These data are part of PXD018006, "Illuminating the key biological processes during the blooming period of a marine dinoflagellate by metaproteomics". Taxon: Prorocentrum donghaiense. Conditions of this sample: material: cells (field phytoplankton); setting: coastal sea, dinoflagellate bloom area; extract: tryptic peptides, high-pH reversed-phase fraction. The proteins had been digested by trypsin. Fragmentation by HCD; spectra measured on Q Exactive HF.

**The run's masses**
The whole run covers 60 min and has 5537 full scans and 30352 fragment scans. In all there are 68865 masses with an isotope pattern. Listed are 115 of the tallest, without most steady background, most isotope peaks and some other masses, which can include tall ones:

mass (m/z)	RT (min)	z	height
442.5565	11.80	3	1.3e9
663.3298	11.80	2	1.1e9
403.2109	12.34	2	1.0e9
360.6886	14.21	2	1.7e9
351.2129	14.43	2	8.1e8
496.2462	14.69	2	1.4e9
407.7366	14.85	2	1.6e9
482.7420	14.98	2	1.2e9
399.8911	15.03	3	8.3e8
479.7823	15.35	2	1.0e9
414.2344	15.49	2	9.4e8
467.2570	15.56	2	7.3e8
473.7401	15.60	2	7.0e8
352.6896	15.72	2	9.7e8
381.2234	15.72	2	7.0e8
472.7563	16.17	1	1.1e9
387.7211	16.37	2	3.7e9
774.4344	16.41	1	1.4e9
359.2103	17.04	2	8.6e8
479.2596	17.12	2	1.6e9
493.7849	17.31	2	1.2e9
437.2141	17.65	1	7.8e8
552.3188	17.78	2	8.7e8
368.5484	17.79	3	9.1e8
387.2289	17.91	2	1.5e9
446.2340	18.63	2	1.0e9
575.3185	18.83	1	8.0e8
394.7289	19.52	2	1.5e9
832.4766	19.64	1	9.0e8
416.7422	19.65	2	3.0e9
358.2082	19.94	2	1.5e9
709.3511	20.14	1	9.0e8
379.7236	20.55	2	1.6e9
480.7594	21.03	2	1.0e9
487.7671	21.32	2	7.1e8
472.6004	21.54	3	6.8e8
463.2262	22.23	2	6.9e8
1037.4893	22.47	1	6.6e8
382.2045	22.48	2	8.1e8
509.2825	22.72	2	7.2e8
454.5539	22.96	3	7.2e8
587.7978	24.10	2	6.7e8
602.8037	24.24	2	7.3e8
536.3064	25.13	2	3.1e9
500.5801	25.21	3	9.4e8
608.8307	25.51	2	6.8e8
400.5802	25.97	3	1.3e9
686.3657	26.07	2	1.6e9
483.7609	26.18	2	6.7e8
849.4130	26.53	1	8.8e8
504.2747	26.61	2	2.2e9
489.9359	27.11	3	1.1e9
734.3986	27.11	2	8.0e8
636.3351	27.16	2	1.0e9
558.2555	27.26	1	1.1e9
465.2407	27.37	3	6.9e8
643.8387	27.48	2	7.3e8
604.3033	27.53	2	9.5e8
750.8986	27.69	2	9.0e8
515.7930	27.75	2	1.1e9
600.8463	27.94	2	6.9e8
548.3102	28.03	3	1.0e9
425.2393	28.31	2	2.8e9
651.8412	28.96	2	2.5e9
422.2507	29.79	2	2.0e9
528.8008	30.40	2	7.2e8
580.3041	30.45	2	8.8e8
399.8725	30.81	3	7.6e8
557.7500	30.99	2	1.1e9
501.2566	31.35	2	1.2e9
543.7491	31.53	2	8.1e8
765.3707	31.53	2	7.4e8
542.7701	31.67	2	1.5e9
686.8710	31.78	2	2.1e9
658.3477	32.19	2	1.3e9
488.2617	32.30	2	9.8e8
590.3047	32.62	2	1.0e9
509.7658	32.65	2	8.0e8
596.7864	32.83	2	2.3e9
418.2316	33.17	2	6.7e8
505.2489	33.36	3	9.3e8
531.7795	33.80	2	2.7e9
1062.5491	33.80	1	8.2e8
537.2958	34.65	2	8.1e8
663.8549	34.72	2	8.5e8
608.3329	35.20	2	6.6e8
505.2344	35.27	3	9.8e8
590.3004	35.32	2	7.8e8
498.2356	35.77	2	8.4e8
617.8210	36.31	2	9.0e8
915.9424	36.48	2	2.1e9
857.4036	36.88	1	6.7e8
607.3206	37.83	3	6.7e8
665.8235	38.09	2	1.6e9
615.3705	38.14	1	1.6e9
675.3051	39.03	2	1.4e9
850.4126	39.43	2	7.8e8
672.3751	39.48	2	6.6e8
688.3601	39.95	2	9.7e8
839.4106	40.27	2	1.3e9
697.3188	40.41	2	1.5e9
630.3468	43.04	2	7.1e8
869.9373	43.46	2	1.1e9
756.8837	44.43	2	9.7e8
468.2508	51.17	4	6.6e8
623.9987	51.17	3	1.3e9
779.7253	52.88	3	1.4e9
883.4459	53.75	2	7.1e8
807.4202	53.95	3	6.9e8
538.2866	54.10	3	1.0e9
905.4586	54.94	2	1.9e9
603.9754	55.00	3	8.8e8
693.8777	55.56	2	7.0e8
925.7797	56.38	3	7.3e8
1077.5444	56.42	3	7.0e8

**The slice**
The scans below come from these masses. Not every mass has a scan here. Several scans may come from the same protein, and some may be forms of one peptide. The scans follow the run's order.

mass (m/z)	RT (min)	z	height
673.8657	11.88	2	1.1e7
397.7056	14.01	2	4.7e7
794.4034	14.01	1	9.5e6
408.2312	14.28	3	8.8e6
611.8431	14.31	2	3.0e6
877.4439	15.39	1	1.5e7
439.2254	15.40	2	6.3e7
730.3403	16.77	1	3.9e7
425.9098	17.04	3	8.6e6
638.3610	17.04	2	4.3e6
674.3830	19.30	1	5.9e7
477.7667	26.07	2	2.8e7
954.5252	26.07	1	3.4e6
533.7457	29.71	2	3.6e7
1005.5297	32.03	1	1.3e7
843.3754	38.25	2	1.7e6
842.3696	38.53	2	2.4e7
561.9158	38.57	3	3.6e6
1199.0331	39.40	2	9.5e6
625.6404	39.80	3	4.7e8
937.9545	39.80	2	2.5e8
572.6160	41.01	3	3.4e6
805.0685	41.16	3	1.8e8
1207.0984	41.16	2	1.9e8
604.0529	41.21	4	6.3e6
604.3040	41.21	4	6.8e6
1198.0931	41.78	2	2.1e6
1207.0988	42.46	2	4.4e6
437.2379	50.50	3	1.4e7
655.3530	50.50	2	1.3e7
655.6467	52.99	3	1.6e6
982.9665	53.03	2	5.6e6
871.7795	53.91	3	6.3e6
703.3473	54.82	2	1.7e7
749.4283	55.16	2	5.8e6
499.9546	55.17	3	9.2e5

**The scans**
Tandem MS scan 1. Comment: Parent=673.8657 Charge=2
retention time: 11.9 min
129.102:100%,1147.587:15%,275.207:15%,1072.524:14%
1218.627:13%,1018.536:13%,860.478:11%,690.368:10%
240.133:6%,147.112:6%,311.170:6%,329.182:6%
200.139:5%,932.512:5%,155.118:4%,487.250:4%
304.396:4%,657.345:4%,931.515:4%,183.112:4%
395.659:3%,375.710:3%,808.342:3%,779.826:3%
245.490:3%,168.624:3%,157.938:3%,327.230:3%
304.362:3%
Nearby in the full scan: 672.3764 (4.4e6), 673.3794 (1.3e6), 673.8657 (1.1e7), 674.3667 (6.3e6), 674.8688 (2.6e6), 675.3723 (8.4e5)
Annotated peaks: y1 at 147.112; y2 at 275.207; y6 at 690.368; y8 at 860.478; y9 at 931.515; y10 at 1018.536; y11 at 1147.587; y12 at 1218.627; b2 at 200.139; b3 at 329.182; b5 at 487.250; b7 at 657.345; b11 at 1072.524; y1-18 at 129.102; b2-17 at 183.112; b3-18 at 311.170
Peptide call: KAESAGLSQAEKK
P(correct): 0.99
Source protein: Eukaryotic translation initiation factor 3 30 kDa subunit (PCOR1329_LOCUS31622, A0ABN9SQK1, Prorocentrum cordatum)

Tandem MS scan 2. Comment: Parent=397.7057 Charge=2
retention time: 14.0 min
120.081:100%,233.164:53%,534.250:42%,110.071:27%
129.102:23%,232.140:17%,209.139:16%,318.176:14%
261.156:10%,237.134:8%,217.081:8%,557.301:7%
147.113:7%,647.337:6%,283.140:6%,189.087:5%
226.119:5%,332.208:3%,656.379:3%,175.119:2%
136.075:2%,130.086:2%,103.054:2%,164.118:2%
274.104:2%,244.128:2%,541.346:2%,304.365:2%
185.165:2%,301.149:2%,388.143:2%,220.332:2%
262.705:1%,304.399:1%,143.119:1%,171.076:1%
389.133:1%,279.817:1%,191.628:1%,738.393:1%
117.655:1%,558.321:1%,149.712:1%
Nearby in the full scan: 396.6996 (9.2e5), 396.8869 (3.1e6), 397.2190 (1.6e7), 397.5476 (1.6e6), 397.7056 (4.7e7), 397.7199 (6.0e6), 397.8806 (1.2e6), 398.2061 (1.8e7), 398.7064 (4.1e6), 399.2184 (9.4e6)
Annotated peaks: y1 at 147.113; y3 at 318.176; y6 at 647.337; b2 at 261.156; b5 at 534.250; y1-18 at 129.102; y1-17 at 130.086; y2-17 at 244.128; y3-17 at 301.149; a2 at 233.164; internal-ES-28 at 189.087; internal-ES at 217.081; internal-ESG at 274.104; internal-ESGN at 388.143; F immonium at 120.081
Peptide call: FIESGNK
P(correct): 0.95
Source protein: Clathrin heavy chain (PCOR1329_LOCUS22679, A0ABN9RQ21, Prorocentrum cordatum)

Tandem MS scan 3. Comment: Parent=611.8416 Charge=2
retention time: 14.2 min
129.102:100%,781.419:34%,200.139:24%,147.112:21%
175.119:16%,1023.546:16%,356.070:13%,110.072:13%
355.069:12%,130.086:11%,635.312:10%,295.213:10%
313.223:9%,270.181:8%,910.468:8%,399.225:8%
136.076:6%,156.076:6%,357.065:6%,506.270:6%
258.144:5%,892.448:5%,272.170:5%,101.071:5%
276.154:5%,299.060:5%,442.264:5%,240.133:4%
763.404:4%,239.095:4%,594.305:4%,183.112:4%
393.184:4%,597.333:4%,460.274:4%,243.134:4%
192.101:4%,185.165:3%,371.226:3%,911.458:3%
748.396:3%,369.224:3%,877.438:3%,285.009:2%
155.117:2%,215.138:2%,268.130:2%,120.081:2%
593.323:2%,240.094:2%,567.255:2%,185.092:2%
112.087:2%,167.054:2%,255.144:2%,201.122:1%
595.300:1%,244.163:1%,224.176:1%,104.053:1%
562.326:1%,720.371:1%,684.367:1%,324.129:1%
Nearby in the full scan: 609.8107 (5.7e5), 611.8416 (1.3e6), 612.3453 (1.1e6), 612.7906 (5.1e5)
Annotated peaks: y1 at 147.112; y2 at 276.154; y4 at 460.274; y5 at 597.333; y6 at 684.367; y7 at 781.419; y8 at 910.468; y9 at 1023.546; b2 at 200.139; b3 at 313.223; b4 at 442.264; b7 at 763.404; y1-18 at 129.102; y1-17 at 130.086; y2-18 at 258.144; y3-18 at 371.226; y8-18 at 892.448; b2-17 at 183.112; b3-18 at 295.213; internal-PSHA at 393.184; internal-PSHAL at 506.270; internal-PSHALE at 635.312; H immonium at 110.072
Peptide call: AKLEPSHALEK
P(correct): 0.99
Source protein: Uncharacterized protein (PCOR1329_LOCUS82761, A0ABN9YB07, Prorocentrum cordatum)

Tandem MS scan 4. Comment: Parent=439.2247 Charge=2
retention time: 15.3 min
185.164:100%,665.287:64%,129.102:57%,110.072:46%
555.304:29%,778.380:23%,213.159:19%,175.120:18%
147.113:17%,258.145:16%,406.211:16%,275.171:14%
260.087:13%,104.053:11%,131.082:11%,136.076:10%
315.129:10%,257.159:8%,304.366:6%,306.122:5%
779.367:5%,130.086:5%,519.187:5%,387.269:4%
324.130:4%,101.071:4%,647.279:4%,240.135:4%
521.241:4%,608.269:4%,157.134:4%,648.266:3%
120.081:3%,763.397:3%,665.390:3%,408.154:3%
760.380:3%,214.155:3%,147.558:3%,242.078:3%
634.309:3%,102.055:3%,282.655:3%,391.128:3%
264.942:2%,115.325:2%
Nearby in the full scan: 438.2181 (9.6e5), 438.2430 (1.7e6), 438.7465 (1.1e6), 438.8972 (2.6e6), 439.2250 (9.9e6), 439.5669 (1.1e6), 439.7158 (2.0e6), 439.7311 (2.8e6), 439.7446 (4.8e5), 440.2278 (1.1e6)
Annotated peaks: y1 at 147.113; y2 at 275.171; y3 at 406.211; y4 at 521.241; y5 at 608.269; y6 at 665.287; y7 at 778.380; b2 at 213.159; y1-18 at 129.102; y1-17 at 130.086; y2-18 at 257.159; y2-17 at 258.145; y6-18 at 647.279; y6-17 at 648.266; a2 at 185.164; internal-GSD-18 at 242.078; internal-GSD at 260.087; internal-GSDM at 391.128; Q immonium at 101.071; M immonium at 104.053
Peptide call: VLGSDMQK
P(correct): 0.99
Source protein: a variant or close relative of Eukaryotic translation initiation factor 3 30 kDa subunit (PCOR1329_LOCUS31622, A0ABN9SQK1, Prorocentrum cordatum)

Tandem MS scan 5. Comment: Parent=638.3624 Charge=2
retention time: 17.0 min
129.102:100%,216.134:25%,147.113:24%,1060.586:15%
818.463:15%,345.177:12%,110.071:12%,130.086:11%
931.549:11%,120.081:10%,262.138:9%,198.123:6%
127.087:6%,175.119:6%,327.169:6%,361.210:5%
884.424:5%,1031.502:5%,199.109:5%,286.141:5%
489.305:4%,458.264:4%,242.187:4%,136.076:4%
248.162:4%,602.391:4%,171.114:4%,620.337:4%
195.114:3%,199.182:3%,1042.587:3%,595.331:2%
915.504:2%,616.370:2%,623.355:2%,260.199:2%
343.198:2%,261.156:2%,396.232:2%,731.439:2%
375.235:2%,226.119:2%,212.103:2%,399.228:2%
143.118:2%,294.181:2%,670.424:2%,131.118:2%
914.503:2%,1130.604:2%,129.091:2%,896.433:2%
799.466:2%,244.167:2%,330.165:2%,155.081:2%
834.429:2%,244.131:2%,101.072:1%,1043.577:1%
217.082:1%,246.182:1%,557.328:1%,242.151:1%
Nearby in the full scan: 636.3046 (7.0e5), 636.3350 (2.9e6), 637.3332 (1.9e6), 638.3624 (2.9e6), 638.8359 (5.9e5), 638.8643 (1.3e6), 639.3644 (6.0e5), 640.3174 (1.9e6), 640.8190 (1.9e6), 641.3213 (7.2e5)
Annotated peaks: y1 at 147.113; y2 at 262.138; y3 at 361.210; y4 at 489.305; y5 at 602.391; y6 at 731.439; y7 at 818.463; y8 at 931.549; y9 at 1060.586; b2 at 216.134; b3 at 345.177; b4 at 458.264; b8 at 915.504; y1-18 at 129.102; y1-17 at 130.086; y2-18 at 244.131; y3-18 at 343.198; y8-17 at 914.503; y9-18 at 1042.587; y9-17 at 1043.577; b2-18 at 198.123; b2-17 at 199.109; b3-18 at 327.169; internal-SE at 217.082; internal-LK at 242.187; internal-ELS at 330.165
Peptide call: SKELSELKVDK
P(correct): 0.99
Source protein: Eukaryotic translation initiation factor 3 30 kDa subunit (PCOR1329_LOCUS31622, A0ABN9SQK1, Prorocentrum cordatum)

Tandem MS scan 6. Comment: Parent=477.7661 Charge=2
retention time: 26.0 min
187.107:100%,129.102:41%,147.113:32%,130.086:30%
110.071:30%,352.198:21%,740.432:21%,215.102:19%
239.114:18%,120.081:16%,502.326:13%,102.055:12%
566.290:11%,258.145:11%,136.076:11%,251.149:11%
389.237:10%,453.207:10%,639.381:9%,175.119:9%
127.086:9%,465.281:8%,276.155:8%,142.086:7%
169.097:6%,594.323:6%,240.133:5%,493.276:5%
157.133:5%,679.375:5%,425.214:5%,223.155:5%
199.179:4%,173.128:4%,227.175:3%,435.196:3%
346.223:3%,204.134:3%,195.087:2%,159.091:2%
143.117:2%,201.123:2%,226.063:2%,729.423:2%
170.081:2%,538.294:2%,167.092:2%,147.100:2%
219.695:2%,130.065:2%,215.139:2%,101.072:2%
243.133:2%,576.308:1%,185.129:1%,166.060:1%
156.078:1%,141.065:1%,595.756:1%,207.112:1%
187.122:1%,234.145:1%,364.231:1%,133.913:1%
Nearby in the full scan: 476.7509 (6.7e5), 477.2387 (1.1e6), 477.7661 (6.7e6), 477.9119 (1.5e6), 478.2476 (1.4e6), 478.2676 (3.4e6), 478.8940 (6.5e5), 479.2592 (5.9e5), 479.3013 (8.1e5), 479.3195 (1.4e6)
Annotated peaks: y1 at 147.113; y2 at 276.155; y3 at 389.237; y4 at 502.326; b2 at 239.114; b4 at 453.207; b5 at 566.290; b6 at 679.375; y1-18 at 129.102; y1-17 at 130.086; y2-18 at 258.145; b4-18 at 435.196; a4 at 425.214; a5 at 538.294; E immonium at 102.055; H immonium at 110.071
Peptide call: THVDLIEK
P(correct): 0.98
Source protein: DNA-directed RNA polymerases I, II, and III subunit RPABC5 (PMIC02512_LOCUS4468, A0A7S2TE61, Prorocentrum micans)

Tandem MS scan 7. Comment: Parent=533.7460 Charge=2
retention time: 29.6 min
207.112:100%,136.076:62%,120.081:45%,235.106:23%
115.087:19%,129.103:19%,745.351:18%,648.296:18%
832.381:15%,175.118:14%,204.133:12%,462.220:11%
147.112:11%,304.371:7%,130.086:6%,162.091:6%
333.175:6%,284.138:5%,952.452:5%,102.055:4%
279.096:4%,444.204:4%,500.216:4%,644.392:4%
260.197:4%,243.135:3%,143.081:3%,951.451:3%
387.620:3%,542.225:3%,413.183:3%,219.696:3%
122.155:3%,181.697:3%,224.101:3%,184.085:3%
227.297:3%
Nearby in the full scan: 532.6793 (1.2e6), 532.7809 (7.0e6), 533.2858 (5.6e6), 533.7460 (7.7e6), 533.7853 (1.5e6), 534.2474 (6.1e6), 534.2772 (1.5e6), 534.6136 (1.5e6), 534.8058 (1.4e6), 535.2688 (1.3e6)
Annotated peaks: nothing assigned
Peptide call: no peptide assigned

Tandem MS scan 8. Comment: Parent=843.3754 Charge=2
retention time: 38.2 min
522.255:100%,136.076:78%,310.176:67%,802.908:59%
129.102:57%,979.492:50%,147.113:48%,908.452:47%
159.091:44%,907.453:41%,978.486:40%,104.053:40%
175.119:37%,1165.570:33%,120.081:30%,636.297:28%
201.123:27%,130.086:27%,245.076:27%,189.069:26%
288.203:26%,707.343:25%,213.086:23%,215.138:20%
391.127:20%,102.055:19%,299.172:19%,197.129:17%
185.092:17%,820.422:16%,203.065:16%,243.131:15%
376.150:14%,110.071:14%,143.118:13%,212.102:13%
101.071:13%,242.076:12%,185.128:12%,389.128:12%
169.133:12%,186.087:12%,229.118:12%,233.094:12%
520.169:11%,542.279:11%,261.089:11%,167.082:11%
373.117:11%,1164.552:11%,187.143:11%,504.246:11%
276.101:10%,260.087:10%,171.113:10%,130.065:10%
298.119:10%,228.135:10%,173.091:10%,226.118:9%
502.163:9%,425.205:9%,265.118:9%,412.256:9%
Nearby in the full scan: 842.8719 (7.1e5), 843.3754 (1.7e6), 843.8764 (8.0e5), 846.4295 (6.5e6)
Annotated peaks: y1 at 147.113; y2 at 310.176; y3 at 425.205; y4 at 522.255; y5 at 636.297; y7 at 820.422; y8 at 907.453; y9 at 978.486; b2 at 189.069; b3 at 276.101; b4 at 391.127; b5 at 520.169; y1-18 at 129.102; y1-17 at 130.086; y4-18 at 504.246; b4-18 at 373.117; b5-18 at 502.163; internal-PD-28 at 185.092; internal-LA at 185.128; internal-AN at 186.087; internal-SL at 201.123; internal-SD at 203.065; internal-NP at 212.102; internal-PD at 213.086; internal-GSD-18 at 242.076; internal-DE at 245.076; internal-GSD at 260.087; internal-LAN at 299.172; internal-PDY at 376.150; internal-GSDE at 389.128; E immonium at 102.055; M immonium at 104.053; Y immonium at 136.076; W immonium at 159.091; y8 iso1 at 908.452; y9 iso1 at 979.492
Peptide call: MGSDEWASLANPDYK as its M+2 isotope
P(correct): 0.99
Source protein: Uncharacterized protein (PCOR1329_LOCUS59894, A0ABN9VPF6, Prorocentrum cordatum)

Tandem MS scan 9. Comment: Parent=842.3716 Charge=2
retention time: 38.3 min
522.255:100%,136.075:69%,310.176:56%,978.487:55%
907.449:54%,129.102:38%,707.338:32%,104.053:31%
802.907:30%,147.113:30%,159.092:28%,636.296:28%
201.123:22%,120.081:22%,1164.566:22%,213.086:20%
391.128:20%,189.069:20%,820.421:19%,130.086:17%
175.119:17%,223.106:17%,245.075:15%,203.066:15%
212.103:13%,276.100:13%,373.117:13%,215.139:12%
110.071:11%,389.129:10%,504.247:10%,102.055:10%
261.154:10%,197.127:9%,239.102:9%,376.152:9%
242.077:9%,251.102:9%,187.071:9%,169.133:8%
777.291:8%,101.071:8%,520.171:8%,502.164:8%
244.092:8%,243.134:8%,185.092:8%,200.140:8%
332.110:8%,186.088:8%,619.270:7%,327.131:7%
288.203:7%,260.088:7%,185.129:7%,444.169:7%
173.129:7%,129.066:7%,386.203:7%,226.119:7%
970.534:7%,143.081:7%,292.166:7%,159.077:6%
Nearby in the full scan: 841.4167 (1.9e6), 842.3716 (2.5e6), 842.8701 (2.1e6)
Annotated peaks: y1 at 147.113; y2 at 310.176; y4 at 522.255; y5 at 636.296; y6 at 707.338; y7 at 820.421; y8 at 907.449; y9 at 978.487; y10 at 1164.566; b2 at 189.069; b3 at 276.100; b4 at 391.128; b5 at 520.171; b7 at 777.291; y1-18 at 129.102; y1-17 at 130.086; y2-18 at 292.166; y4-18 at 504.247; y5-17 at 619.270; b4-18 at 373.117; b5-18 at 502.164; internal-AS at 159.077; internal-SL-28 at 173.129; internal-PD-28 at 185.092; internal-LA at 185.129; internal-AN at 186.088; internal-SL at 201.123; internal-SD at 203.066; internal-NP at 212.103; internal-PD at 213.086; internal-GSD-18 at 242.077; internal-DE at 245.075; internal-GSD at 260.088; internal-NPD at 327.131; internal-SDE at 332.110; internal-PDY at 376.152; internal-SLAN at 386.203; internal-GSDE at 389.129; E immonium at 102.055; M immonium at 104.053; Y immonium at 136.075; W immonium at 159.092
Peptide call: MGSDEWASLANPDYK
P(correct): 0.99
Source protein: Uncharacterized protein (PCOR1329_LOCUS59894, A0ABN9VPF6, Prorocentrum cordatum)

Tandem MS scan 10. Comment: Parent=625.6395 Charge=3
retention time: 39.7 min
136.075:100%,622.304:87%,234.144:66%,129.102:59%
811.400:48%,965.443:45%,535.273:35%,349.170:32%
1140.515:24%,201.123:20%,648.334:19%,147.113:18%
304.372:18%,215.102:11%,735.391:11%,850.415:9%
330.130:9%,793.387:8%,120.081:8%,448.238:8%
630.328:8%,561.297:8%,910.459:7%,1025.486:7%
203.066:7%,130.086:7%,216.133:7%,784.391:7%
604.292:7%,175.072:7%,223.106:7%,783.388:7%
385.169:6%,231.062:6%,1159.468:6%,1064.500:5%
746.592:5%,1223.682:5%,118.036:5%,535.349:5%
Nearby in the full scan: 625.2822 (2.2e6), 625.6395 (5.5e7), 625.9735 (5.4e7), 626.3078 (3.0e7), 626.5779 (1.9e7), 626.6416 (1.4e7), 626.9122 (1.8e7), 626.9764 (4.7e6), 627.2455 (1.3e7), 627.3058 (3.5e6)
Annotated peaks: y1 at 147.113; y2 at 234.144; y3 at 349.170; y4 at 448.238; y5 at 535.273; y6 at 622.304; y7 at 735.391; y8 at 850.415; y9 at 965.443; y10 at 1064.500; b5 at 561.297; b6 at 648.334; b7 at 811.400; b8 at 910.459; b9 at 1025.486; b10 at 1140.515; y1-18 at 129.102; y1-17 at 130.086; y2-18 at 216.133; y6-18 at 604.292; b6-18 at 630.328; b7-18 at 793.387; internal-SS at 175.072; internal-LS at 201.123; internal-DS at 203.066; internal-VD at 215.102; internal-DD at 231.062; internal-VDD at 330.130; F immonium at 120.081; Y immonium at 136.075
Peptide call: KIGFDSYVDDLSSVDSK
P(correct): 0.75

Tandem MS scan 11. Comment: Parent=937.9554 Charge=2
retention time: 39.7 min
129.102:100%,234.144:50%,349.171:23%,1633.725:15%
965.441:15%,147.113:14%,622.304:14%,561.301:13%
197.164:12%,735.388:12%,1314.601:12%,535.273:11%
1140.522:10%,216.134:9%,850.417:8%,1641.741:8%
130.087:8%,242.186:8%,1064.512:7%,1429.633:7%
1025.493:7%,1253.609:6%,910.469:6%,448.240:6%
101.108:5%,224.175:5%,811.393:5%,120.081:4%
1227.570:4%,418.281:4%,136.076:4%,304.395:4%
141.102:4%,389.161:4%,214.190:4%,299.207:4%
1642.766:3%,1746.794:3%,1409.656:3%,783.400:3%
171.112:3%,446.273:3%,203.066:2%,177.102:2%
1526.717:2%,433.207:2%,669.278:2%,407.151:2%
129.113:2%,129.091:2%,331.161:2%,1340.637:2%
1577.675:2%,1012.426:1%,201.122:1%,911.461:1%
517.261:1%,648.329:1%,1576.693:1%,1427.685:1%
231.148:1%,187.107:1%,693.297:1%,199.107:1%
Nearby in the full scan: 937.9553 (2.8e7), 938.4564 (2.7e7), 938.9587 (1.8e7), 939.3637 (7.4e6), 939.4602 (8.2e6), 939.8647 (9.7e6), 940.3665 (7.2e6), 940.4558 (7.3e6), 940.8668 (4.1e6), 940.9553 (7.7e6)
Annotated peaks: y1 at 147.113; y2 at 234.144; y3 at 349.171; y4 at 448.240; y5 at 535.273; y6 at 622.304; y7 at 735.388; y8 at 850.417; y9 at 965.441; y10 at 1064.512; y11 at 1227.570; y12 at 1314.601; y13 at 1429.633; y14 at 1576.693; y15 at 1633.725; y16 at 1746.794; b2 at 242.186; b3 at 299.207; b4 at 446.273; b5 at 561.301; b6 at 648.329; b7 at 811.393; b8 at 910.469; b9 at 1025.493; b10 at 1140.522; b11 at 1253.609; b12 at 1340.637; b13 at 1427.685; b14 at 1526.717; b15 at 1641.741; y1-18 at 129.102; y1-17 at 130.087; y2-18 at 216.134; y3-18 at 331.161; y5-18 at 517.261; b2-18 at 224.175; b13-18 at 1409.656; a1 at 101.108; a2 at 214.190; a4 at 418.281; a7 at 783.400; internal-IG at 171.112; internal-SV at 187.107; internal-LS at 201.122; internal-DS at 203.066; internal-IGFD at 433.207; F immonium at 120.081; Y immonium at 136.076
Peptide call: KIGFDSYVDDLSSVDSK
P(correct): 0.75

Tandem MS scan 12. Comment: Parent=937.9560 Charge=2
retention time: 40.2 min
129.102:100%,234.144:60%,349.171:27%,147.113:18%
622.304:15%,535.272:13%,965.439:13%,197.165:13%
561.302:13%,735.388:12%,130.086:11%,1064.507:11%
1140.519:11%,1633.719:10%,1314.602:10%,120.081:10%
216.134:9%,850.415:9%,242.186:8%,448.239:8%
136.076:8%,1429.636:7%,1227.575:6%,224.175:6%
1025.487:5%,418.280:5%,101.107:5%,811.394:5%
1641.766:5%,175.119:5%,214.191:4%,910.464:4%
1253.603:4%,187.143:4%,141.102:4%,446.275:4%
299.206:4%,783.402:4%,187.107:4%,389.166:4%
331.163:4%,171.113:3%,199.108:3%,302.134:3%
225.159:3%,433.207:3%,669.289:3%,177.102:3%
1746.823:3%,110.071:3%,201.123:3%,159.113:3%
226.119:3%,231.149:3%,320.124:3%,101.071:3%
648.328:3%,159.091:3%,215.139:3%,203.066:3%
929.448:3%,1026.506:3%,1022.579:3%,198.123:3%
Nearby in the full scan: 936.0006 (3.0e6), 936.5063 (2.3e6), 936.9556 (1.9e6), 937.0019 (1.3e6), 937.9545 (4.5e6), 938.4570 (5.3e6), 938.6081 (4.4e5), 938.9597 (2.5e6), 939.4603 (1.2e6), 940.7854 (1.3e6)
Annotated peaks: y1 at 147.113; y2 at 234.144; y3 at 349.171; y4 at 448.239; y5 at 535.272; y6 at 622.304; y7 at 735.388; y8 at 850.415; y9 at 965.439; y10 at 1064.507; y11 at 1227.575; y12 at 1314.602; y13 at 1429.636; y15 at 1633.719; b2 at 242.186; b3 at 299.206; b4 at 446.275; b5 at 561.302; b6 at 648.328; b7 at 811.394; b8 at 910.464; b9 at 1025.487; b10 at 1140.519; b11 at 1253.603; b15 at 1641.766; y1-18 at 129.102; y1-17 at 130.086; y2-18 at 216.134; y3-18 at 331.163; b2-18 at 224.175; b2-17 at 225.159; a1 at 101.107; a2 at 214.191; a4 at 418.280; a7 at 783.402; precursor-17^2 at 929.448; internal-SV-28 at 159.113; internal-IG at 171.113; internal-SV at 187.107; internal-LS at 201.123; internal-DS at 203.066; internal-SVD at 302.134; internal-GFD at 320.124; internal-SSVD at 389.166; internal-IGFD at 433.207; F immonium at 120.081; Y immonium at 136.076
Peptide call: KIGFDSYVDDLSSVDSK
P(correct): 0.75

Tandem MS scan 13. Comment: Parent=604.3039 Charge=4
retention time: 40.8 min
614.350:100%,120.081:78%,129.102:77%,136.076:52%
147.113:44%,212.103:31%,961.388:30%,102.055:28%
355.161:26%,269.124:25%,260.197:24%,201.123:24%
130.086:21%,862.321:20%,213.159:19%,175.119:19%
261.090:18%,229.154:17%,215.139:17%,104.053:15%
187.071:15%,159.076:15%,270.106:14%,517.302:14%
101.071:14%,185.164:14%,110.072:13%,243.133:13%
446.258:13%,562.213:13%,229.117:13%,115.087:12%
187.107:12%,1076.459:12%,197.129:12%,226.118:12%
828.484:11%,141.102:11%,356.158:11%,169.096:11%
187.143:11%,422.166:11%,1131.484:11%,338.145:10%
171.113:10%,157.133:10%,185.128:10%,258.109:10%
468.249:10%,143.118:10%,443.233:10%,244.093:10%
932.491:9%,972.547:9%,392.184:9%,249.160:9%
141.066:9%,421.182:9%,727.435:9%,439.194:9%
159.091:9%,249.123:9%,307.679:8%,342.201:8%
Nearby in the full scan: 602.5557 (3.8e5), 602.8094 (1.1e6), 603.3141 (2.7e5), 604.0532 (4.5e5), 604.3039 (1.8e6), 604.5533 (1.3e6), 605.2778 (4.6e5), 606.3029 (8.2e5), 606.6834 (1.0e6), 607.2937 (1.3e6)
Annotated peaks: y1 at 147.113; y2 at 260.197; y4 at 446.258; y5 at 517.302; y6 at 614.350; y6^2 at 307.679; y7 at 727.435; y8 at 828.484; y10 at 972.547; b2 at 169.096; b3 at 226.118; b9 at 862.321; b10 at 961.388; b12 at 1131.484; y1-18 at 129.102; y1-17 at 130.086; a2 at 141.102; internal-AGE at 258.109; internal-PNG at 269.124; internal-PGD at 270.106; internal-PAGE at 355.161; internal-PNGS at 356.158; internal-PGDYE at 562.213; E immonium at 102.055; Y immonium at 136.076
Peptide call: APGDYEN[+0.9840]GGVLGVPNGSTLPAGELK as its M+1 isotope
P(correct): 0.90
Source protein: Uncharacterized protein (PCOR1329_LOCUS82113, A0ABN9Y8J4, Prorocentrum cordatum)

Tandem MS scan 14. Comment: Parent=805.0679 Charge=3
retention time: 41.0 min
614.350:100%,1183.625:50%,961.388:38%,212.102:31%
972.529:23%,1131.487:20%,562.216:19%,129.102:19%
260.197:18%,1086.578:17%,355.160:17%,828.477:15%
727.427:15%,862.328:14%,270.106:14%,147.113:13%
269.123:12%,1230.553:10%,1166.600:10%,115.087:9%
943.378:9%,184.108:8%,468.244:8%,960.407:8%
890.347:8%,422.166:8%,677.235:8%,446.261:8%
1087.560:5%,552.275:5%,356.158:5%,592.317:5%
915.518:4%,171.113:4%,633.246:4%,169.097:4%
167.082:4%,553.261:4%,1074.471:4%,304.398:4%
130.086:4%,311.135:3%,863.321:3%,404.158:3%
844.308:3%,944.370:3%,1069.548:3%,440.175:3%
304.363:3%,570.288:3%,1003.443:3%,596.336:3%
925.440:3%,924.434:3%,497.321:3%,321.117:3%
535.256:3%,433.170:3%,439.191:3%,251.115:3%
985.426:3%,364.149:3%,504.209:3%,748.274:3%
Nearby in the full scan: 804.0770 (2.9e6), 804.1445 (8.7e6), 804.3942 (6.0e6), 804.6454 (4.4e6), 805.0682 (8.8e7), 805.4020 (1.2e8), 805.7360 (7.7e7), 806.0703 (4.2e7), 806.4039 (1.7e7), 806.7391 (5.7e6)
Annotated peaks: y1 at 147.113; y2 at 260.197; y4 at 446.261; y6 at 614.350; y7 at 727.427; y8 at 828.477; y9 at 915.518; y10 at 972.529; y11 at 1086.578; y12 at 1183.625; y12^2 at 592.317; b2 at 169.097; b5 at 504.209; b6 at 633.246; b7 at 748.274; b9 at 862.328; b10 at 961.388; b11 at 1074.471; b12 at 1131.487; b13 at 1230.553; y1-18 at 129.102; y1-17 at 130.086; y6-18 at 596.336; y11-17 at 1069.548; y12-17 at 1166.600; b9-18 at 844.308; b10-18 at 943.378; b10-17 at 944.370; internal-LG at 171.113; internal-PN-28 at 184.108; internal-PN at 212.102; internal-PNG at 269.123; internal-PGD at 270.106; internal-PAGE at 355.160; internal-PNGS at 356.158; internal-PGDY at 433.170; internal-PAGEL at 468.244; internal-PGDYE at 562.216; internal-PNGSTL at 570.288
Peptide call: APGDYEN[+0.9840]GGVLGVPNGSTLPAGELK
P(correct): 0.98
Source protein: Uncharacterized protein (PCOR1329_LOCUS82113, A0ABN9Y8J4, Prorocentrum cordatum)

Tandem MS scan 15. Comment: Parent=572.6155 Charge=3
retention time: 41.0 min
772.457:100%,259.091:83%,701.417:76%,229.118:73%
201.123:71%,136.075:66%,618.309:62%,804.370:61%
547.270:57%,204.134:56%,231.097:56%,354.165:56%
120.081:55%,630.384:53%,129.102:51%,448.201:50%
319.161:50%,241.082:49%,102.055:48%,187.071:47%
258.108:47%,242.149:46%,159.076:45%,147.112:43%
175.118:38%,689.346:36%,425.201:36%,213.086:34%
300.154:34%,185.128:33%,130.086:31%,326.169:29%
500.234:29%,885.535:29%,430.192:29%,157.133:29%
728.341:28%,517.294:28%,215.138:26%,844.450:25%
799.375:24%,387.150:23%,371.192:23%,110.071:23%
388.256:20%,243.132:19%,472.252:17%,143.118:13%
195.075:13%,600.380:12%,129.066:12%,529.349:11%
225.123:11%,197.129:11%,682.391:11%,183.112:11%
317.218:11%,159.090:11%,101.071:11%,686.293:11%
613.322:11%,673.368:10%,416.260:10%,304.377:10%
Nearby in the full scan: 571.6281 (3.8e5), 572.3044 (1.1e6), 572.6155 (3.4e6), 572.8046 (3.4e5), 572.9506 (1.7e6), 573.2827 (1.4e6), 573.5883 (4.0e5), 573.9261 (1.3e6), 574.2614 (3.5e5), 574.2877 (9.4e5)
Annotated peaks: nothing assigned
Peptide call: none found

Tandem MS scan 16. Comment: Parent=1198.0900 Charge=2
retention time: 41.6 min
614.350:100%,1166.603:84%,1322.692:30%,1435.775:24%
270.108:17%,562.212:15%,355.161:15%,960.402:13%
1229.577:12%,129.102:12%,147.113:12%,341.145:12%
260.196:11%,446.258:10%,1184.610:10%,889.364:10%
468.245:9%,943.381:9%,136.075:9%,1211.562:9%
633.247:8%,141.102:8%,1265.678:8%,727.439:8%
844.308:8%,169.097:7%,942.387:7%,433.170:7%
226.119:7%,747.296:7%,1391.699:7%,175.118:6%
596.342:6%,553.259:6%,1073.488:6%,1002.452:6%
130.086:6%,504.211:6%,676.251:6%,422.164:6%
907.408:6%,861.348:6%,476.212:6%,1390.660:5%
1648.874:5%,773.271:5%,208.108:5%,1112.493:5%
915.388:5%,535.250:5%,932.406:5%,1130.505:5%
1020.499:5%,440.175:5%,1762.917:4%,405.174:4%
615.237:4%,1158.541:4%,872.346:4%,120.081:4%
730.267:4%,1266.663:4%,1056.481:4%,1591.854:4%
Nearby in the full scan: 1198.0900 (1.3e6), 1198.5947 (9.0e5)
Relative to scan 14, this peptide measures about 18.02 Da lighter. Recurring here: scan 14's b2, b5, b6, y1, y2, y4, y6 and y7.
Annotated peaks: y1 at 147.113; y2 at 260.196; y4 at 446.258; y6 at 614.350; y7 at 727.439; y12 at 1166.603; y13 at 1265.678; y14 at 1322.692; y15 at 1435.775; y17 at 1591.854; y18 at 1648.874; y19 at 1762.917; b2 at 169.097; b3 at 226.119; b4 at 341.145; b5 at 504.211; b6 at 633.247; b7 at 747.296; b9 at 861.348; b10 at 960.402; b11 at 1073.488; b12 at 1130.505; b13 at 1229.577; y1-18 at 129.102; y1-17 at 130.086; y6-18 at 596.342; b3-18 at 208.108; b6-18 at 615.237; b7-17 at 730.267; b9-17 at 844.308; b10-18 at 942.387; b10-17 at 943.381; b11-17 at 1056.481; b12-18 at 1112.493; b13-18 at 1211.562; a2 at 141.102; a5 at 476.212; a10 at 932.406; internal-PGD at 270.108; internal-PAGE at 355.161; internal-PGDY at 433.170; internal-PN[-17.0265]GST at 440.175; internal-PAGEL at 468.245; internal-PN[-17.0265]GSTL at 553.259; internal-PGDYE at 562.212; internal-PGDYEN at 676.251; Y immonium at 136.075
Peptide call: APGDYENGGVLGVPN[-17.0265]GSTLPAGELK
P(correct): 0.70
Source protein: Uncharacterized protein (PCOR1329_LOCUS82113, A0ABN9Y8J4, Prorocentrum cordatum), if the peptide is right

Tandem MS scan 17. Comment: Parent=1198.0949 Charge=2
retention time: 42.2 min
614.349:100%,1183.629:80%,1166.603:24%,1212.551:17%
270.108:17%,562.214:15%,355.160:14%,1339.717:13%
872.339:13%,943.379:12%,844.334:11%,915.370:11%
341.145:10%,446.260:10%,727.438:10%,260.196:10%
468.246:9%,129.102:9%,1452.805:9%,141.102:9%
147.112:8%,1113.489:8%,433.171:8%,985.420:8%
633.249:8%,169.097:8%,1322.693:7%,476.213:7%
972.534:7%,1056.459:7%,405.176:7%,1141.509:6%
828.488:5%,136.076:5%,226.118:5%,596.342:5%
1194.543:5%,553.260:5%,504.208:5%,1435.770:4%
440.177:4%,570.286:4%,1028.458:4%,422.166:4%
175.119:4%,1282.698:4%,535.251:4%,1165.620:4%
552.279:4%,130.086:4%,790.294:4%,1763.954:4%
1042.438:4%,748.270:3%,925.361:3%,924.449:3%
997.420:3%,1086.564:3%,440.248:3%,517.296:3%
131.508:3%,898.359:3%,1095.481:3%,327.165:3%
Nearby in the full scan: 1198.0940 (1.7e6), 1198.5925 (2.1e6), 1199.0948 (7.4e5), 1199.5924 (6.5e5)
Compared with scan 14, the neutral mass is about 18.01 Da lighter. Shared peaks include that scan's y1, y2, y4, y6, y7, y8, y10 and y12. Shifted by that mass: that scan's b10 to 943.379, b11 to 1056.459, b12 to 1113.489, b13 to 1212.551.
Annotated peaks: y1 at 147.112; y2 at 260.196; y4 at 446.260; y5 at 517.296; y6 at 614.349; y7 at 727.438; y8 at 828.488; y10 at 972.534; y12 at 1183.629; y13 at 1282.698; y14 at 1339.717; y15 at 1452.805; b2 at 169.097; b3 at 226.118; b4 at 341.145; b5 at 504.208; b6 at 633.249; b10 at 943.379; b11 at 1056.459; b12 at 1113.489; b13 at 1212.551; y1-18 at 129.102; y1-17 at 130.086; y6-18 at 596.342; y12-18 at 1165.620; y12-17 at 1166.603; y14-17 at 1322.693; y15-17 at 1435.770; b10-18 at 925.361; b12-18 at 1095.481; b13-18 at 1194.543; a2 at 141.102; a5 at 476.213; internal-PGD at 270.108; internal-PAGE at 355.160; internal-PGDY at 433.171; internal-PAGEL at 468.246; internal-PGDYE at 562.214; internal-PNGSTL at 570.286; Y immonium at 136.076
Peptide call: APGDYEN[-17.0265]GGVLGVPNGSTLPAGELK
P(correct): 0.70
Source protein: Uncharacterized protein (PCOR1329_LOCUS82113, A0ABN9Y8J4, Prorocentrum cordatum), if the peptide is right

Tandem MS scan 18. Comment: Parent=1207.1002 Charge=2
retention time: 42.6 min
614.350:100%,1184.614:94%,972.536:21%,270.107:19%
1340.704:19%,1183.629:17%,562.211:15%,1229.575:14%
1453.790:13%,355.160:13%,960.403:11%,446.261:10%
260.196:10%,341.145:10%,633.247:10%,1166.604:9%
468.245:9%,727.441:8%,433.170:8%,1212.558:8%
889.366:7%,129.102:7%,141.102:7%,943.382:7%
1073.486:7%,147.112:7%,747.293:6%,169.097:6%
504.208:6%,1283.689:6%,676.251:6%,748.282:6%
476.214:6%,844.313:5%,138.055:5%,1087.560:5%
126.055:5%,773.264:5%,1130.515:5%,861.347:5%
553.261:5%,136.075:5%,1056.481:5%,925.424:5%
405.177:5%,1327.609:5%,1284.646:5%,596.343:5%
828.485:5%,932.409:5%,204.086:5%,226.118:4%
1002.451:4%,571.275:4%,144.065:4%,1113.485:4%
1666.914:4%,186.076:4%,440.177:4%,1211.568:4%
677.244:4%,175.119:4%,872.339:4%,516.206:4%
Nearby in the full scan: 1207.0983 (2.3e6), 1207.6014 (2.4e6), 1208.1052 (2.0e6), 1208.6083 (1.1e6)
Same neutral mass as scan 14, in a different charge state, but 2 min later. A modification may sit on another residue here, which would move the fragments between the two sites. Shared peaks include that scan's b6, y1, y2, y4, y6, y7, y8 and y10.
Annotated peaks: y1 at 147.112; y2 at 260.196; y4 at 446.261; y6 at 614.350; y7 at 727.441; y8 at 828.485; y10 at 972.536; y11 at 1087.560; y12 at 1184.614; y13 at 1283.689; y14 at 1340.704; y15 at 1453.790; y18 at 1666.914; b2 at 169.097; b3 at 226.118; b4 at 341.145; b5 at 504.208; b6 at 633.247; b7 at 747.293; b10 at 960.403; b11 at 1073.486; b12 at 1130.515; b13 at 1229.575; y1-18 at 129.102; y6-18 at 596.343; y12-18 at 1166.604; b9-17 at 844.313; b10-17 at 943.382; b12-17 at 1113.485; b13-18 at 1211.568; b13-17 at 1212.558; a2 at 141.102; a5 at 476.214; a10 at 932.409; internal-PGD at 270.107; internal-PAGE at 355.160; internal-PGDY at 433.170; internal-PAGEL at 468.245; internal-PGDYE at 562.211; internal-PN[+0.9840]GSTL at 571.275; internal-PGDYEN at 676.251; Y immonium at 136.075
Peptide call: APGDYENGGVLGVPN[+0.9840]GSTLPAGELK
P(correct): 0.99
Source protein: Uncharacterized protein (PCOR1329_LOCUS82113, A0ABN9Y8J4, Prorocentrum cordatum)

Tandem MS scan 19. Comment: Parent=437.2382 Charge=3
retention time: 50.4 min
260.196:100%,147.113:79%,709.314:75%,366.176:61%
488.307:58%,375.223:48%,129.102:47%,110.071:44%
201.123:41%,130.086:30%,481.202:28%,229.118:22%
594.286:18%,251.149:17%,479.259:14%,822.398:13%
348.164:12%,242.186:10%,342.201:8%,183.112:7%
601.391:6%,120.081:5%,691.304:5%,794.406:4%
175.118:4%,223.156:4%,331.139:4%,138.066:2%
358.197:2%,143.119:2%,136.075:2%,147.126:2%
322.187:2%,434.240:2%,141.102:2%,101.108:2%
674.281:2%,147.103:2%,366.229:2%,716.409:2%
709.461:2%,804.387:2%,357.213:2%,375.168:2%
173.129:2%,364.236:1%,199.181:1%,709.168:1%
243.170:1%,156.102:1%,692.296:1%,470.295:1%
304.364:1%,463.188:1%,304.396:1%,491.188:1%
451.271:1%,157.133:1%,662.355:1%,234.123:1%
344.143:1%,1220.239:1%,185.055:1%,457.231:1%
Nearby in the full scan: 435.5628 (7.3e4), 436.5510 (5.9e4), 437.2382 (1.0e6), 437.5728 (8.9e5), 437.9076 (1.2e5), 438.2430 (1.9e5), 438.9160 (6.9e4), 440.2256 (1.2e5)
Annotated peaks: y1 at 147.113; y2 at 260.196; y3 at 375.223; y4 at 488.307; y5 at 601.391; b2 at 229.118; b3 at 366.176; b4 at 479.259; b5 at 594.286; b6 at 709.314; b7 at 822.398; y1-18 at 129.102; y1-17 at 130.086; y2-18 at 242.186; y2-17 at 243.170; y3-18 at 357.213; y3-17 at 358.197; y4-18 at 470.295; b3-18 at 348.164; b6-18 at 691.304; b7-18 at 804.387; a2 at 201.123; a7 at 794.406; internal-LH-28 at 223.156; internal-LH at 251.149; internal-DLL at 342.201; internal-LDD at 344.143; internal-LHL at 364.236; internal-LDDL at 457.231; internal-HLDD at 481.202; K immonium at 101.108; H immonium at 110.071
Peptide call: DLHLDDLLDLK
P(correct): 0.99
Source protein: Cytochrome P450 (PCOR1329_LOCUS15495, A0ABN9QXU2, Prorocentrum cordatum)

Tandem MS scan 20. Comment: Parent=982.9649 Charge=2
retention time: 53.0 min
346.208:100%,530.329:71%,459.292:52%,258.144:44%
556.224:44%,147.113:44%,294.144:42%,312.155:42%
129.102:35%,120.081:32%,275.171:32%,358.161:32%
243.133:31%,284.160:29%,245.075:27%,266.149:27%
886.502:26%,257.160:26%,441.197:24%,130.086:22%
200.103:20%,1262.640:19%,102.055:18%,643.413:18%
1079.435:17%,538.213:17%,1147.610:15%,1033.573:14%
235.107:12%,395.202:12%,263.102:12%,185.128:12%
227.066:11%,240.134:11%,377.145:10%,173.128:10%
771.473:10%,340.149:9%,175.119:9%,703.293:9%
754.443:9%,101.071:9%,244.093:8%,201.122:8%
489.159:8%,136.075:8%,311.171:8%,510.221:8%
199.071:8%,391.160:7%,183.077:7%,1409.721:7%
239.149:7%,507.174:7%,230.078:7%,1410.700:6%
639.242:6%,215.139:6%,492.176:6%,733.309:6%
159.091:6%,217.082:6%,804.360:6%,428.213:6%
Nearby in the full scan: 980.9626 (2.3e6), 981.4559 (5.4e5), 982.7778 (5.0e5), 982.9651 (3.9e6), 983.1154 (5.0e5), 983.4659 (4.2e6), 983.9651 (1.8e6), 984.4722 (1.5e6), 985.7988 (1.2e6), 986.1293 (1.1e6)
Annotated peaks: y1 at 147.113; y2 at 275.171; y3 at 346.208; y4 at 459.292; y5 at 530.329; y6 at 643.413; y7 at 771.473; y8 at 886.502; y9 at 1033.573; y10 at 1147.610; y11 at 1262.640; b2 at 199.071; b3 at 312.155; b4 at 441.197; b5 at 556.224; b6 at 703.293; b9 at 1079.435; y1-18 at 129.102; y1-17 at 130.086; y2-18 at 257.160; y2-17 at 258.144; y7-17 at 754.443; b3-18 at 294.144; b5-18 at 538.213; a3 at 284.160; internal-SI-28 at 173.128; internal-IA at 185.128; internal-AQ at 200.103; internal-SI at 201.122; internal-IE-28 at 215.139; internal-ED-28 at 217.082; internal-ED-18 at 227.066; internal-DN at 230.078; internal-DF-28 at 235.107; internal-IE at 243.133; internal-DQ at 244.093; internal-ED at 245.075; internal-DF at 263.102; internal-IED-18 at 340.149; internal-IED at 358.161; internal-FDN at 377.145; internal-FDQ at 391.160; internal-DQIA at 428.213; internal-EDFD at 507.174; Q immonium at 101.071; E immonium at 102.055; F immonium at 120.081
Peptide call: [-17.0265]-QSIEDFDNFDQIALAQK
P(correct): 0.99
Source protein: Clathrin heavy chain (PCOR1329_LOCUS22679, A0ABN9RQ21, Prorocentrum cordatum)

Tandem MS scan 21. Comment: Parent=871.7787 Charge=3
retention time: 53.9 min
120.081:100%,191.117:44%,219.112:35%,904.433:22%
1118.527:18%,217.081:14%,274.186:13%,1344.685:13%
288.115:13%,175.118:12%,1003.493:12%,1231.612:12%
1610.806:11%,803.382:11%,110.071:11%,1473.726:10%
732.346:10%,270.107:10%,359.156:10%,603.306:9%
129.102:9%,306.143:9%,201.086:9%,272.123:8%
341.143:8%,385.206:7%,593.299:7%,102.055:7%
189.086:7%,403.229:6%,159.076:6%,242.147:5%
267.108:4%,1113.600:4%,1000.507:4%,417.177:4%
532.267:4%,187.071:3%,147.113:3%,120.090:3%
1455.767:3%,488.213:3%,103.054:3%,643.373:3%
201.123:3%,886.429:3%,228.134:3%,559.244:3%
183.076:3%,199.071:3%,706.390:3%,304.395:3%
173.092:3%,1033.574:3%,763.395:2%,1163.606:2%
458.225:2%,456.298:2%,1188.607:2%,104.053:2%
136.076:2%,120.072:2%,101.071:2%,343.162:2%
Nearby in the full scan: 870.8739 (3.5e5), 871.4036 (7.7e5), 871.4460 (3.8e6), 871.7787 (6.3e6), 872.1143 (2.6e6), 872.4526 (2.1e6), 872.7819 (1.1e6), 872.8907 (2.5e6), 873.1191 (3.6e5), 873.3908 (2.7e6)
Annotated peaks: y1 at 175.118; y2 at 274.186; y3 at 403.229; y4 at 532.267; y5 at 603.306; y6 at 732.346; y7 at 803.382; y8 at 904.433; y9 at 1003.493; y10 at 1118.527; y11 at 1231.612; y12 at 1344.685; y13 at 1473.726; y14 at 1610.806; b2 at 219.112; b3 at 306.143; y22-18^2 at 1188.607; b4-18 at 417.177; b5-18 at 488.213; b6-18 at 559.244; b9-17 at 886.429; a2 at 191.117; internal-AS at 159.076; internal-TA at 173.092; internal-EA-18 at 183.076; internal-SE-28 at 189.086; internal-SE-18 at 199.071; internal-EA at 201.086; internal-VT at 201.123; internal-SE at 217.081; internal-LN at 228.134; internal-AAV at 242.147; internal-HE at 267.108; internal-ASE-18 at 270.107; internal-EAA at 272.123; internal-ASE at 288.115; internal-ASEA at 359.156; E immonium at 102.055; H immonium at 110.071; F immonium at 120.081
Peptide call: FASEAAVLNVHELLDVTAEAEEVR as its M+1 isotope
P(correct): 0.95
Source protein: AAA+ ATPase domain-containing protein (PCOR1329_LOCUS46337, A0ABN9U934, Prorocentrum cordatum)

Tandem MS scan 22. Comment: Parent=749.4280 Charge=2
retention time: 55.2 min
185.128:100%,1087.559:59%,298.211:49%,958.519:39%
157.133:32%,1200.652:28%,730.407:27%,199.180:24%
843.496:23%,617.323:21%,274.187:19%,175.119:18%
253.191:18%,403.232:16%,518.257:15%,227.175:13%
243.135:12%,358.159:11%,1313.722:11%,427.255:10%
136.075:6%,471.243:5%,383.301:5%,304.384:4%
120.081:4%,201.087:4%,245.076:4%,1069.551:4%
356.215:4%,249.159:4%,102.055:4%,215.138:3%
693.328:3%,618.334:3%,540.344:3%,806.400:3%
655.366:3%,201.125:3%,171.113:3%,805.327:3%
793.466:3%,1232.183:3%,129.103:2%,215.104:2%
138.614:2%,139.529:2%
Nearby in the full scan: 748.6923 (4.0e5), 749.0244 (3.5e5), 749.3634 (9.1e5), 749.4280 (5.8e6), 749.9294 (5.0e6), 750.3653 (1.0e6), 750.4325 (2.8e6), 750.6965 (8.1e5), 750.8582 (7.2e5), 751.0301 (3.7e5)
Annotated peaks: y1 at 175.119; y2 at 274.187; y3 at 403.232; y4 at 518.257; y5 at 617.323; y6 at 730.407; y7 at 843.496; y8 at 958.519; y9 at 1087.559; y10 at 1200.652; y11 at 1313.722; b2 at 185.128; b3 at 298.211; b5 at 540.344; b6 at 655.366; y8-17^2 at 471.243; y9-18 at 1069.551; a2 at 157.133; internal-LL-28 at 199.180; internal-VD at 215.104; internal-LE-28 at 215.138; internal-LL at 227.175; internal-LE at 243.135; internal-ED at 245.076; internal-LLE at 356.215; internal-LED at 358.159; internal-ALLE at 427.255; E immonium at 102.055
Peptide call: IALLEDLIVDEVR
P(correct): 0.99
Source protein: Uncharacterized protein (PCOR1329_LOCUS13081, A0ABN9QP15, Prorocentrum cordatum)

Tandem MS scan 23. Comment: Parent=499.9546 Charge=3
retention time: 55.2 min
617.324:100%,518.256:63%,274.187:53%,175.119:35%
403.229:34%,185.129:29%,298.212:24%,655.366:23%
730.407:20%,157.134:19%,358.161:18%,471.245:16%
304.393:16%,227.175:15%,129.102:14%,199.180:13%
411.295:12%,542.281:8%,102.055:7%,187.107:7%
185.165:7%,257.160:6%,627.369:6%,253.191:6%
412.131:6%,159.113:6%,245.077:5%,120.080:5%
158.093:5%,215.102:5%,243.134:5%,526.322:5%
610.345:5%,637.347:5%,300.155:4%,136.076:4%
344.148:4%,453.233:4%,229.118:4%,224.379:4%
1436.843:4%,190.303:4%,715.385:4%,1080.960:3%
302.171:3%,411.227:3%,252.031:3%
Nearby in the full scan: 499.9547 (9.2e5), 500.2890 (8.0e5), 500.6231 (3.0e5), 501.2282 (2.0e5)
The same neutral mass as scan 22, in a different charge state and at about the same time. Shared peaks include that scan's b3, b6, y1, y2, y3, y4, y5 and y6.
Annotated peaks: y1 at 175.119; y2 at 274.187; y3 at 403.229; y4 at 518.256; y5 at 617.324; y6 at 730.407; b2 at 185.129; b3 at 298.212; b4 at 411.295; b6 at 655.366; y1-17 at 158.093; y2-17 at 257.160; y8-17^2 at 471.245; a2 at 157.134; a6 at 627.369; internal-VD-28 at 187.107; internal-LL-28 at 199.180; internal-VD at 215.102; internal-LL at 227.175; internal-DL at 229.118; internal-LE at 243.134; internal-ED at 245.077; internal-VDE at 344.148; internal-LED at 358.161; E immonium at 102.055
Peptide call: IALLEDLIVDEVR
P(correct): 0.99
Source protein: Uncharacterized protein (PCOR1329_LOCUS13081, A0ABN9QP15, Prorocentrum cordatum)

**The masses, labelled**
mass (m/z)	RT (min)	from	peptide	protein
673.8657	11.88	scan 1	KAESAGLSQAEKK	Eukaryotic translation initiation factor 3 30 kDa subunit (A0ABN9SQK1)
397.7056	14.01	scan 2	FIESGNK	Clathrin heavy chain (A0ABN9RQ21)
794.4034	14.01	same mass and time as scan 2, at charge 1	FIESGNK	Clathrin heavy chain (A0ABN9RQ21)
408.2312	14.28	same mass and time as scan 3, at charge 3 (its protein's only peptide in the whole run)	AKLEPSHALEK	Uncharacterized protein (A0ABN9YB07) (rests on one peptide)
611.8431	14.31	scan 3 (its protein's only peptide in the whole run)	AKLEPSHALEK	Uncharacterized protein (A0ABN9YB07) (rests on one peptide)
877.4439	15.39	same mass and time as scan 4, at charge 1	VLGSDMQK	a variant or close relative of Eukaryotic translation initiation factor 3 30 kDa subunit (A0ABN9SQK1)
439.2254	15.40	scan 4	VLGSDMQK	a variant or close relative of Eukaryotic translation initiation factor 3 30 kDa subunit (A0ABN9SQK1)
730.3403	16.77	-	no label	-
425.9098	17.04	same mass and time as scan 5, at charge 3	SKELSELKVDK	Eukaryotic translation initiation factor 3 30 kDa subunit (A0ABN9SQK1)
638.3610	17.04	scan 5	SKELSELKVDK	Eukaryotic translation initiation factor 3 30 kDa subunit (A0ABN9SQK1)
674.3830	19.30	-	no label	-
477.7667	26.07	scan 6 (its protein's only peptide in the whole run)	THVDLIEK	DNA-directed RNA polymerases I, II, and III subunit RPABC5 (A0A7S2TE61) (rests on one peptide)
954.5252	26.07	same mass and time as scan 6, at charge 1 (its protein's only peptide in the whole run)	THVDLIEK	DNA-directed RNA polymerases I, II, and III subunit RPABC5 (A0A7S2TE61) (rests on one peptide)
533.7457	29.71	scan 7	no label	-
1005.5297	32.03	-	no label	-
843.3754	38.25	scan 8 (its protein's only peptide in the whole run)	MGSDEWASLANPDYK as its M+2 isotope	Uncharacterized protein (A0ABN9VPF6) (rests on one peptide)
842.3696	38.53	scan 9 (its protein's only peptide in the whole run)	MGSDEWASLANPDYK	Uncharacterized protein (A0ABN9VPF6) (rests on one peptide)
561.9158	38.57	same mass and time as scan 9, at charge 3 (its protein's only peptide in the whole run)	MGSDEWASLANPDYK	Uncharacterized protein (A0ABN9VPF6) (rests on one peptide)
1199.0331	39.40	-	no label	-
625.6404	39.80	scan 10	KIGFDSYVDDLSSVDSK (uncertain)	-
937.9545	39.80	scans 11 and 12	KIGFDSYVDDLSSVDSK (uncertain)	-
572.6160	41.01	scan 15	no label	-
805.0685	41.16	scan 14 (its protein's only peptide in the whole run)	APGDYEN[+0.9840]GGVLGVPNGSTLPAGELK	Uncharacterized protein (A0ABN9Y8J4) (rests on one peptide)
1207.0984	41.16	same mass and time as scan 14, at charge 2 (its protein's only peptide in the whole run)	APGDYEN[+0.9840]GGVLGVPNGSTLPAGELK	Uncharacterized protein (A0ABN9Y8J4) (rests on one peptide)
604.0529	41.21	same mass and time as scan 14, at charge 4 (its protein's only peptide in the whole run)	APGDYEN[+0.9840]GGVLGVPNGSTLPAGELK	Uncharacterized protein (A0ABN9Y8J4) (rests on one peptide)
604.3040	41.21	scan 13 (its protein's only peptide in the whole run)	APGDYEN[+0.9840]GGVLGVPNGSTLPAGELK as its M+1 isotope	Uncharacterized protein (A0ABN9Y8J4) (rests on one peptide)
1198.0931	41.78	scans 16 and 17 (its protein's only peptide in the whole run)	APGDYEN[-17.0265]GGVLGVPNGSTLPAGELK (uncertain)	Uncharacterized protein (A0ABN9Y8J4), if the peptide is right (rests on one peptide)
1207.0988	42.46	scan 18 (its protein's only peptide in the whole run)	APGDYENGGVLGVPN[+0.9840]GSTLPAGELK	Uncharacterized protein (A0ABN9Y8J4) (rests on one peptide)
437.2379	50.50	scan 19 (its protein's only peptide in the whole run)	DLHLDDLLDLK	Cytochrome P450 (A0ABN9QXU2) (rests on one peptide)
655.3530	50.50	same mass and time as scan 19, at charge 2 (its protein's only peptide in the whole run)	DLHLDDLLDLK	Cytochrome P450 (A0ABN9QXU2) (rests on one peptide)
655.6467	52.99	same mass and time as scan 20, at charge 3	[-17.0265]-QSIEDFDNFDQIALAQK	Clathrin heavy chain (A0ABN9RQ21)
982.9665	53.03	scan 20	[-17.0265]-QSIEDFDNFDQIALAQK	Clathrin heavy chain (A0ABN9RQ21)
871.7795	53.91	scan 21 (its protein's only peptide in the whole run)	FASEAAVLNVHELLDVTAEAEEVR as its M+1 isotope	AAA+ ATPase domain-containing protein (A0ABN9U934) (rests on one peptide)
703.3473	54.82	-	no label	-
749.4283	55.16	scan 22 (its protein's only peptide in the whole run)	IALLEDLIVDEVR	Uncharacterized protein (A0ABN9QP15) (rests on one peptide)
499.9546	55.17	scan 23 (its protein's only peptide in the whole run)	IALLEDLIVDEVR	Uncharacterized protein (A0ABN9QP15) (rests on one peptide)

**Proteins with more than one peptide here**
- Scans 1, 4 and 5: 3 peptides of Eukaryotic translation initiation factor 3 30 kDa subunit (PCOR1329_LOCUS31622, A0ABN9SQK1, Prorocentrum cordatum) or of its close relatives.
- Scans 2 and 20: 2 peptides of Clathrin heavy chain (PCOR1329_LOCUS22679, A0ABN9RQ21, Prorocentrum cordatum). These scans cover residues 401-417 and 476-482 of its 621 residues.